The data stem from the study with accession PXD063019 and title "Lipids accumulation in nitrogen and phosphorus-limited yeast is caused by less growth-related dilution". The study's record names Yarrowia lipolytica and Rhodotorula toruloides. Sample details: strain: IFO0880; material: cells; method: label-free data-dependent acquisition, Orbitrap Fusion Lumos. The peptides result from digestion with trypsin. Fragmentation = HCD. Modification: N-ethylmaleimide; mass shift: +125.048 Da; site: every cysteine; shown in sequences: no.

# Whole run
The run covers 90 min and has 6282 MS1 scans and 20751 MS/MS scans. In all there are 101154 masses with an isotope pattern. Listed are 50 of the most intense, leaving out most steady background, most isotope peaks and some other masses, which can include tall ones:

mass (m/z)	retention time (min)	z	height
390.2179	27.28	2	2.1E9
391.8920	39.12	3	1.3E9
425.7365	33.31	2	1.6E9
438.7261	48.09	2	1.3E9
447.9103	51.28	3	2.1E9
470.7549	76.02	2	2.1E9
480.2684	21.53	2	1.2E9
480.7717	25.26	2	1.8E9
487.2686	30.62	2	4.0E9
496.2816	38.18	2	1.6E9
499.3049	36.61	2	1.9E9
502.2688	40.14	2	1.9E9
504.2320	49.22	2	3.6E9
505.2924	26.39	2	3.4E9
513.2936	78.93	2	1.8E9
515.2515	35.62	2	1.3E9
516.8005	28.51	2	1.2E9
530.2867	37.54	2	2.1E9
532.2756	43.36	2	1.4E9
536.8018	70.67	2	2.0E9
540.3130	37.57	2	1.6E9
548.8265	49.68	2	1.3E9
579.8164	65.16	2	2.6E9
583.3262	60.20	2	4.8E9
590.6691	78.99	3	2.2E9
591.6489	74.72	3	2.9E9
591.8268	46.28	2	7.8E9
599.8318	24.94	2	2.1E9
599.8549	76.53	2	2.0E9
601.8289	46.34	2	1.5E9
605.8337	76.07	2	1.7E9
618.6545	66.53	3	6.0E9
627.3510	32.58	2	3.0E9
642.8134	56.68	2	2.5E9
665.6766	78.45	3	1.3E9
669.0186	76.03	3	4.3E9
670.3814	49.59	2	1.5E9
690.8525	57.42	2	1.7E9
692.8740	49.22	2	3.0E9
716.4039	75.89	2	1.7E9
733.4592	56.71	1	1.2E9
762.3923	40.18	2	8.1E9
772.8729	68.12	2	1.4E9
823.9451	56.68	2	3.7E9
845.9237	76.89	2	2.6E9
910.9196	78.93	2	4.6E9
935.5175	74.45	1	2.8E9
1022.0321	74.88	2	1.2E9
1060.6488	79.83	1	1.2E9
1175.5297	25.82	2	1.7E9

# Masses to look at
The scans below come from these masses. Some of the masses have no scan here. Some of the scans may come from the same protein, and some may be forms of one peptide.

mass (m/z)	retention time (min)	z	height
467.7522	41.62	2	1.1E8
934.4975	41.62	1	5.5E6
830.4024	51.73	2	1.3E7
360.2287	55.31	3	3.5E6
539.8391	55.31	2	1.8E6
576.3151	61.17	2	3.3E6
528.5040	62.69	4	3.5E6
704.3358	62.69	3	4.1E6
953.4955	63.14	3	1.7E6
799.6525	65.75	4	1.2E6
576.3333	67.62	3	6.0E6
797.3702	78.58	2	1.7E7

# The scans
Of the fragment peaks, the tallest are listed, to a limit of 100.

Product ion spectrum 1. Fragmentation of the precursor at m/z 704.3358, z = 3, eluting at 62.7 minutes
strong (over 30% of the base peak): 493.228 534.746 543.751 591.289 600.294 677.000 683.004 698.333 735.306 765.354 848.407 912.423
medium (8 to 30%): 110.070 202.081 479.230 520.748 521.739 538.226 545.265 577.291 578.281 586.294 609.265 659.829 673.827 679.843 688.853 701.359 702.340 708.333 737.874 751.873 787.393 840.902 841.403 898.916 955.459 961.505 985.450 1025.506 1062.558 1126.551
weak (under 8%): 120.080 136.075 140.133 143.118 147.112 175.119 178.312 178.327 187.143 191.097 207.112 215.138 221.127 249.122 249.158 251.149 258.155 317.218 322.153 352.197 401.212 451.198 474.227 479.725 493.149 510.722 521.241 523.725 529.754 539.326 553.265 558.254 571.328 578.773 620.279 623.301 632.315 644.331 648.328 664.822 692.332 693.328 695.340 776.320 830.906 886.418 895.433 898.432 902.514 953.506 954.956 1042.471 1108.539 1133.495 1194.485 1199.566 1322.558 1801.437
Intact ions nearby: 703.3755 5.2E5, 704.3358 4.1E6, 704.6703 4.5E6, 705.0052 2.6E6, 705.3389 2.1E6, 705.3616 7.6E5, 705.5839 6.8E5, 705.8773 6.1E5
Fragment matches: 110.070 -> immonium H, 120.080 -> immonium F, 175.119 -> y1, 187.143 -> internal TL-CO, 207.112 -> a2, 215.138 -> internal TL, 251.149 -> internal LH, 258.155 -> y2-CH4SO, 322.153 -> y2, 352.197 -> internal LHT, 451.198 -> y3, 474.227 -> y4-CH4SO, 493.228 -> b8++, 534.746 -> b9-H2O++, 538.226 -> y4, 543.751 -> b9++, 545.265 -> y5-CH4SO, 591.289 -> b10-H2O++, 600.294 -> b10++, 609.265 -> y5, 620.279 -> b5, 623.301 -> y11-H2O++, 632.315 -> y11++, 644.331 -> y6-CH4SO, 664.822 -> b11-H2O++, 673.827 -> b11++, 679.843 -> y12-H2O++, 683.004 -> p-CH4SO+++, 688.853 -> y12++, 693.328 -> b12-H2O++, 698.333 -> p-H2O+++, 701.359 -> y7-CH4SO, 702.340 -> b12++, 708.333 -> y6, 735.306 -> b6, 751.873 -> b13++, 765.354 -> y7, 787.393 -> b14++, 830.906 -> b15++, 886.418 -> b16-H2O++, 895.433 -> b16++, 912.423 -> y8, 961.505 -> y9-CH4SO, 985.450 -> b8, 1025.506 -> y9, 1062.558 -> y10-CH4SO, 1108.539 -> y10-H2O, 1126.551 -> y10
Assignment: SFNRDDLHTLFGVASEM(ox)R
Reliability: 0.95
Other candidates: none
From: Ammonium-dependent carbamoyl phosphate synthetase (AAT19DRAFT_16681, A0A2T0A411)

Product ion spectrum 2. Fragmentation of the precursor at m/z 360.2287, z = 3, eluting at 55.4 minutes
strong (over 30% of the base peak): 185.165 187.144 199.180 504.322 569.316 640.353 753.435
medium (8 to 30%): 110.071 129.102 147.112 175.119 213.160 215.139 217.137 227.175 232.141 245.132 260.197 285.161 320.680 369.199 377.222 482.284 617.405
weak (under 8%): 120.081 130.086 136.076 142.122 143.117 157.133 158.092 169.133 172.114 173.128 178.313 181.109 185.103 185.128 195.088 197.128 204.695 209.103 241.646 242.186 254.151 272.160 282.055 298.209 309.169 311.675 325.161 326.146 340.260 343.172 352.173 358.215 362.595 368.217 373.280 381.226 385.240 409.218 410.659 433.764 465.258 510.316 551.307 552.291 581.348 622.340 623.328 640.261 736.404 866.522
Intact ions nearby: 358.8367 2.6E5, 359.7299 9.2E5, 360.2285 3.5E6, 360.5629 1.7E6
Fragment matches: 110.071 -> immonium H, 157.133 -> internal LA-CO, 158.092 -> y1-NH3, 175.119 -> y1, 185.103 -> y3++, 185.128 -> internal LA, 185.165 -> a2, 195.088 -> internal HG, 199.180 -> internal LL-CO, 213.160 -> b2, 227.175 -> internal LL, 232.141 -> y2, 241.646 -> y4++, 254.151 -> internal LAS-H2O, 272.160 -> internal LAS, 285.161 -> y5++, 311.675 -> y6-H2O++, 320.680 -> y6++, 340.260 -> internal LLL, 352.173 -> y3-NH3, 368.217 -> y7-H2O++, 369.199 -> y3, 377.222 -> y7++, 409.218 -> internal ASLH, 433.764 -> y8++, 465.258 -> y4-NH3, 482.284 -> y4, 551.307 -> y5-H2O, 552.291 -> y5-NH3, 569.316 -> y5, 622.340 -> y6-H2O, 623.328 -> y6-NH3, 640.353 -> y6, 736.404 -> y7-NH3, 753.435 -> y7, 866.522 -> y8
Assignment: VLLLASLHGR
Reliability: 0.99
Other candidates: none
From: Ammonium-dependent carbamoyl phosphate synthetase (AAT19DRAFT_16681, A0A2T0A411)

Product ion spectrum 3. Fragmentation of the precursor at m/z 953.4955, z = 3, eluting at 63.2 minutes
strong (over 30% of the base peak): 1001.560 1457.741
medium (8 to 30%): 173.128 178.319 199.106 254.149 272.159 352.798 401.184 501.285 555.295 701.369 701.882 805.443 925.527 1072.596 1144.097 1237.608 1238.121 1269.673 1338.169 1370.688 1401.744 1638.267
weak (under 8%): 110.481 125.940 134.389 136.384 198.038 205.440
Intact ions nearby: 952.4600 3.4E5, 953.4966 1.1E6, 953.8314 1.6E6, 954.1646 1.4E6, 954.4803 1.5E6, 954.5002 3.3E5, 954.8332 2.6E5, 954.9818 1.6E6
Fragment matches: 199.106 -> internal PT, 254.149 -> b3-H2O, 272.159 -> b3, 401.184 -> internal PTMA, 501.285 -> y10++, 555.295 -> b6-H2O, 701.369 -> y14++, 805.443 -> y8, 1001.560 -> y10, 1072.596 -> y11, 1237.608 -> y24++, 1269.673 -> b12, 1370.688 -> b13, 1401.744 -> y14, 1457.741 -> b14
Assignment: LASIGMPTRENVTSPTMAPVSSQALATK
Reliability: 0.90
Other candidates: none
From: Ammonium-dependent carbamoyl phosphate synthetase (AAT19DRAFT_16681, A0A2T0A411)

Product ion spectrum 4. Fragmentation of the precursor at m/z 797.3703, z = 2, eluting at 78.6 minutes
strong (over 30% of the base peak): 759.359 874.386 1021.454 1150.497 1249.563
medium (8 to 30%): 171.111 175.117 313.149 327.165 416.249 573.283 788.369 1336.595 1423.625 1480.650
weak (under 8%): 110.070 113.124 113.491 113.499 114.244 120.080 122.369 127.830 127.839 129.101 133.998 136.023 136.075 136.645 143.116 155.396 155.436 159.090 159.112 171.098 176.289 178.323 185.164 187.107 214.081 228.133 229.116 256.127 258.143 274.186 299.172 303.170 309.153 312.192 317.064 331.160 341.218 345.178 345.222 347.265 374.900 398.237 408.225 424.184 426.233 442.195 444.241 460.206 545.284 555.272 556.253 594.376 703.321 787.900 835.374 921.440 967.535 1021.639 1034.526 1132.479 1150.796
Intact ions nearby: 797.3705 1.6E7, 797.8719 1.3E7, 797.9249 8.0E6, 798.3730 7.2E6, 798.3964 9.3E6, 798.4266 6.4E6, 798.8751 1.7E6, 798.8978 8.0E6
Fragment matches: 120.080 -> immonium F, 143.116 -> a2, 159.090 -> immonium W, 159.112 -> internal SV-CO, 171.111 -> b2, 175.117 -> y1, 187.107 -> internal SV, 229.116 -> internal VE, 258.143 -> b3, 274.186 -> y2, 327.165 -> b4-H2O, 331.160 -> internal GSSV, 345.178 -> b4, 345.222 -> y3, 416.249 -> a5, 426.233 -> b5-H2O, 444.241 -> b5, 555.272 -> b6-H2O, 556.253 -> y4-NH3, 573.283 -> b6, 703.321 -> y11-H2O++, 759.359 -> y5, 788.369 -> p-H2O++, 835.374 -> b8, 874.386 -> y6, 1021.454 -> b9, 1132.479 -> y8-H2O, 1150.497 -> y8, 1249.563 -> y9, 1336.595 -> y10, 1423.625 -> y11, 1480.650 -> y12
Assignment: IGSSVEFDWCAVR
Reliability: 0.99
Other candidates: none
From: Ammonium-dependent carbamoyl phosphate synthetase (AAT19DRAFT_16681, A0A2T0A411)

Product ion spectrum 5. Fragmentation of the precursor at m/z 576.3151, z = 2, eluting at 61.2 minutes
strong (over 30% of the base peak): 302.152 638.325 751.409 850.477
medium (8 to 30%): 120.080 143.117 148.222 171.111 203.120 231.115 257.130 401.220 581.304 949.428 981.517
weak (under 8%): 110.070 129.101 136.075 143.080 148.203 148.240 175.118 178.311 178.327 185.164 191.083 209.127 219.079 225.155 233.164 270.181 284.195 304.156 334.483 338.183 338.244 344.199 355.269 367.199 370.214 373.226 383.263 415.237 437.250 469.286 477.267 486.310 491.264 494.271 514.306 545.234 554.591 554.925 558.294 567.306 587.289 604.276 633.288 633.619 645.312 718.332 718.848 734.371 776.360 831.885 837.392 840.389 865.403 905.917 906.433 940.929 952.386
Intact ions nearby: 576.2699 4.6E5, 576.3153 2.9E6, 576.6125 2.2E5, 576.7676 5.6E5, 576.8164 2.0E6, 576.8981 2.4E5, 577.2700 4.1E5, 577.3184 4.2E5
Fragment matches: 136.075 -> immonium Y, 143.117 -> a2, 171.111 -> b2, 175.118 -> y1, 203.120 -> internal MV-CO, 231.115 -> internal MV, 270.181 -> internal VLG, 302.152 -> b3, 338.183 -> y2, 344.199 -> internal IMV, 367.199 -> y7-H2O++, 373.226 -> a4, 401.220 -> b4, 437.250 -> y3, 486.310 -> a5, 491.264 -> y9++, 494.271 -> y4, 514.306 -> b5, 567.306 -> p-H2O++, 581.304 -> y5, 638.325 -> y6, 751.409 -> y7, 850.477 -> y8, 981.517 -> y9
Assignment: GIMVLGSGVYR
Reliability: 0.99
Other candidates: none
From: Ammonium-dependent carbamoyl phosphate synthetase (AAT19DRAFT_16681, A0A2T0A411)

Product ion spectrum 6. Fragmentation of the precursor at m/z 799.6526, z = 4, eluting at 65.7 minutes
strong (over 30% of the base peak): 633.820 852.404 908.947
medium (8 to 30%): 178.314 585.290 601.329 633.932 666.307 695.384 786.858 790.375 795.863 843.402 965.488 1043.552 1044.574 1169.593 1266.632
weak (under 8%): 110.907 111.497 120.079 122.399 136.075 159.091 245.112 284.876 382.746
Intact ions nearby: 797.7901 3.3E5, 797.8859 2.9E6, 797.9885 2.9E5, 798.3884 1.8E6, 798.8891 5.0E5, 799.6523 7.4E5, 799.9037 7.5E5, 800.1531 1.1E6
Fragment matches: 585.290 -> y10++, 601.329 -> y5, 633.820 -> y11++, 666.307 -> internal PPQDLD, 786.858 -> b16-H2O++, 795.863 -> b16++, 843.402 -> b17-H2O++, 852.404 -> b17++, 908.947 -> b18++, 965.488 -> b19++, 1266.632 -> y11
Assignment: VSEHVENAGVHSGDATLILPPQDLDPETVR
Reliability: 0.60
Other candidates: none
From: Ammonium-dependent carbamoyl phosphate synthetase (AAT19DRAFT_16681, A0A2T0A411), if the peptide is right

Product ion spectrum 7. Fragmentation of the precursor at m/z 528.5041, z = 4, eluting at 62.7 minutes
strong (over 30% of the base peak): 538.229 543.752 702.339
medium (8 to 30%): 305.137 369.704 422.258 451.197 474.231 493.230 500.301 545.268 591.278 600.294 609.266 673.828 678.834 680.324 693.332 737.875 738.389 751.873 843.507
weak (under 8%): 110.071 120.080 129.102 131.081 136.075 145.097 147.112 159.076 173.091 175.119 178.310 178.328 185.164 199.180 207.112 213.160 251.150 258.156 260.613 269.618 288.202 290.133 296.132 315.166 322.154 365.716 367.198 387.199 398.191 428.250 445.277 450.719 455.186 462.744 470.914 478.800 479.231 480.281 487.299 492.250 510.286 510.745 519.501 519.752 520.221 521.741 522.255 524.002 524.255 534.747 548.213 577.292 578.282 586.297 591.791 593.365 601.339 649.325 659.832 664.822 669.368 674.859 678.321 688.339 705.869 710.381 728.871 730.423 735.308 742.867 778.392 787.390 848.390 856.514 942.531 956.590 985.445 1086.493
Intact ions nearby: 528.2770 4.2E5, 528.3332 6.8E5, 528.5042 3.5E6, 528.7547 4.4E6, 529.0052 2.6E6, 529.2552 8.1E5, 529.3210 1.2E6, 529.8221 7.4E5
The same neutral mass as scan 1, at another charge and at about the same time. The peaks in common include that scan's b12++, b13++, b14++, y1, y2, y3, y4 and y5.
Fragment matches: 110.071 -> immonium H, 120.080 -> immonium F, 131.081 -> internal AS-CO, 159.076 -> internal AS, 175.119 -> y1, 207.112 -> a2, 251.150 -> internal LH, 258.156 -> y2-CH4SO, 260.613 -> y4-H2O++, 269.618 -> y4++, 296.132 -> y5-H2O++, 305.137 -> y5++, 315.166 -> internal GVAS, 322.154 -> y2, 387.199 -> y3-CH4SO, 451.197 -> y3, 474.231 -> y4-CH4SO, 493.230 -> b8++, 520.221 -> y4-H2O, 524.002 -> p-H2O++++, 524.255 -> p-H2O++++ isotope, 534.747 -> b9-H2O++, 538.229 -> y4, 543.752 -> b9++, 545.268 -> y5-CH4SO, 600.294 -> b10++, 609.266 -> y5, 664.822 -> b11-H2O++, 673.828 -> b11++, 693.332 -> b12-H2O++, 702.339 -> b12++, 735.308 -> b6, 742.867 -> b13-H2O++, 751.873 -> b13++, 778.392 -> b14-H2O++, 787.390 -> b14++, 848.390 -> b7, 985.445 -> b8, 1086.493 -> b9
Assignment: SFNRDDLHTLFGVASEM(ox)R
Reliability: 0.99
Other candidates: none
From: Ammonium-dependent carbamoyl phosphate synthetase (AAT19DRAFT_16681, A0A2T0A411)

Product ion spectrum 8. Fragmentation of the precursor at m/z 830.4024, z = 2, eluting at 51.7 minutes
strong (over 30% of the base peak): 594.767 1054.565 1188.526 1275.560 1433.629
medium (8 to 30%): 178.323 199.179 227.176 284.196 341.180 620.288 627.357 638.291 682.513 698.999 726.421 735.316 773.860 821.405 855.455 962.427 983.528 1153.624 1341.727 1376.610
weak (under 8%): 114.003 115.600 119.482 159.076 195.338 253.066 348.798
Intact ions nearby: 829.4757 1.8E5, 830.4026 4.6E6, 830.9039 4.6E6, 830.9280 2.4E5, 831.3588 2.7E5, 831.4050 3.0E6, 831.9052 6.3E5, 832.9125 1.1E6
Fragment matches: 159.076 -> internal GT, 199.179 -> a2, 227.176 -> b2, 284.196 -> b3, 594.767 -> y10++, 620.288 -> y5, 638.291 -> y11++, 735.316 -> y6, 773.860 -> y14++, 821.405 -> p-H2O++, 962.427 -> y8, 1188.526 -> y10, 1275.560 -> y11, 1376.610 -> y12, 1433.629 -> y13
Assignment: ILGTSPENIDMAENR
Reliability: 0.99
Other candidates: none
From: Ammonium-dependent carbamoyl phosphate synthetase (AAT19DRAFT_16681, A0A2T0A411)

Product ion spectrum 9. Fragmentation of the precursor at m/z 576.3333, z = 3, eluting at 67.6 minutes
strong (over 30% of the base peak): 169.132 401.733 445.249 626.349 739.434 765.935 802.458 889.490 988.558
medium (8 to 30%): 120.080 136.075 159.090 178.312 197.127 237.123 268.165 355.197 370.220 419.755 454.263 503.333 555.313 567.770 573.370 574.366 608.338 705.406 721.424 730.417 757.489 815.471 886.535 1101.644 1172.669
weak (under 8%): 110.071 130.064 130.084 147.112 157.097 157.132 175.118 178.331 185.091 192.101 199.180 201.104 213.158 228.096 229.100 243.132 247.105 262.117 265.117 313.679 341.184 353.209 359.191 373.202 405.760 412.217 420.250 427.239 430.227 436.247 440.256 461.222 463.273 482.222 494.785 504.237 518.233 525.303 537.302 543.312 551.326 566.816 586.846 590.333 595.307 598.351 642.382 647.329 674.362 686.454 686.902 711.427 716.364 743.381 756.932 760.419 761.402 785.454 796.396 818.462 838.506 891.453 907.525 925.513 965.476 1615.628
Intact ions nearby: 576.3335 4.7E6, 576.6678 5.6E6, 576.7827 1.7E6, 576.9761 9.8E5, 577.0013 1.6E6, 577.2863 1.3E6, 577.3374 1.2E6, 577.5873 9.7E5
Fragment matches: 130.084 -> y1-NH3, 147.112 -> y1, 157.097 -> internal SP-CO, 169.132 -> a2, 185.091 -> internal SP, 197.127 -> b2, 201.104 -> internal PM-CO, 213.158 -> internal LV, 229.100 -> internal PM, 268.165 -> b3, 353.209 -> y6++, 355.197 -> b4, 359.191 -> internal ASSL, 401.733 -> y7++, 436.247 -> y8-H2O++, 445.249 -> y8++, 494.785 -> y9++, 503.333 -> y4, 537.302 -> b6-H2O, 551.326 -> y10++, 555.313 -> b6, 574.366 -> y5, 586.846 -> y11++, 598.351 -> a7, 608.338 -> b7-H2O, 626.349 -> b7, 686.902 -> y13++, 705.406 -> y6, 721.424 -> b8-H2O, 730.417 -> y14++, 739.434 -> b8, 756.932 -> y15-H2O++, 765.935 -> y15++, 802.458 -> y7, 815.471 -> y16++, 838.506 -> b9, 889.490 -> y8, 907.525 -> b10-H2O, 988.558 -> y9, 1101.644 -> y10, 1172.669 -> y11
Assignment: PVASSLALVSPMASLRK
Reliability: 0.99
Other candidates: none
From: Ammonium-dependent carbamoyl phosphate synthetase (AAT19DRAFT_16681, A0A2T0A411)

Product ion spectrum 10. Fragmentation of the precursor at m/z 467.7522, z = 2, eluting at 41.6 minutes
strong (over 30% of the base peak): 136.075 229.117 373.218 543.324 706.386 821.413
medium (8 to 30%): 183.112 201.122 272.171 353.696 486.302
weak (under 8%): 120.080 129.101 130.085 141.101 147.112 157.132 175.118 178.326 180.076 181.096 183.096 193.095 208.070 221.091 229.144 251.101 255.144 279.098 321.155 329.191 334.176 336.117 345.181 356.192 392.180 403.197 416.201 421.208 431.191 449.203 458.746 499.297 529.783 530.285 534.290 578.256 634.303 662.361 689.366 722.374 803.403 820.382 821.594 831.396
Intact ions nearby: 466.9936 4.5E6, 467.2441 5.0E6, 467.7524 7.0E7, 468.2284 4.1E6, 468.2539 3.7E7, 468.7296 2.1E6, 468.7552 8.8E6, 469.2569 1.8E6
Fragment matches: 136.075 -> immonium Y, 175.118 -> y1, 193.095 -> internal YG-CO, 201.122 -> a2, 221.091 -> internal YG, 229.117 -> b2, 251.101 -> internal DY-CO, 255.144 -> y2-NH3, 272.171 -> y2, 279.098 -> internal DY, 334.176 -> internal YGI, 336.117 -> internal DYG, 345.181 -> y6-NH3++, 353.696 -> y6++, 356.192 -> y3-NH3, 373.218 -> y3, 392.180 -> b3, 421.208 -> a4, 431.191 -> b4-H2O, 449.203 -> b4, 458.746 -> p-H2O++, 486.302 -> y4, 543.324 -> y5, 689.366 -> y6-NH3, 706.386 -> y6, 803.403 -> y7-H2O, 821.413 -> y7
Assignment: LDYGITPR
Reliability: 0.99
Other candidates: none
From: Ammonium-dependent carbamoyl phosphate synthetase (AAT19DRAFT_16681, A0A2T0A411)

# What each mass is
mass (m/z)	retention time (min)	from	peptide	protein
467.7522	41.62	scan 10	LDYGITPR	Ammonium-dependent carbamoyl phosphate synthetase (A0A2T0A411)
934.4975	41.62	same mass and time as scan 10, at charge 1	LDYGITPR	Ammonium-dependent carbamoyl phosphate synthetase (A0A2T0A411)
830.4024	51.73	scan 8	ILGTSPENIDMAENR	Ammonium-dependent carbamoyl phosphate synthetase (A0A2T0A411)
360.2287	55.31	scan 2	VLLLASLHGR	Ammonium-dependent carbamoyl phosphate synthetase (A0A2T0A411)
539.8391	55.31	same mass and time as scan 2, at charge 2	VLLLASLHGR	Ammonium-dependent carbamoyl phosphate synthetase (A0A2T0A411)
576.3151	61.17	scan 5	GIMVLGSGVYR	Ammonium-dependent carbamoyl phosphate synthetase (A0A2T0A411)
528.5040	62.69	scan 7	SFNRDDLHTLFGVASEM(ox)R	Ammonium-dependent carbamoyl phosphate synthetase (A0A2T0A411)
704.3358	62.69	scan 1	SFNRDDLHTLFGVASEM(ox)R	Ammonium-dependent carbamoyl phosphate synthetase (A0A2T0A411)
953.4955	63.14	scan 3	LASIGMPTRENVTSPTMAPVSSQALATK	Ammonium-dependent carbamoyl phosphate synthetase (A0A2T0A411)
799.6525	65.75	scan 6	VSEHVENAGVHSGDATLILPPQDLDPETVR (uncertain)	Ammonium-dependent carbamoyl phosphate synthetase (A0A2T0A411), if the peptide is right
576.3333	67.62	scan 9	PVASSLALVSPMASLRK	Ammonium-dependent carbamoyl phosphate synthetase (A0A2T0A411)
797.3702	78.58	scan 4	IGSSVEFDWCAVR	Ammonium-dependent carbamoyl phosphate synthetase (A0A2T0A411)

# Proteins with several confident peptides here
- Scans 1, 2, 3, 4, 5, 7, 8, 9 and 10: 8 peptides of Ammonium-dependent carbamoyl phosphate synthetase (AAT19DRAFT_16681, A0A2T0A411). These scans cover residues 938-945, 980-1003, 1080-1094, 1642-1651, 1865-1892, 1922-1938 and 1957-1974 of its 2253 residues. Scan 6 may belong here too.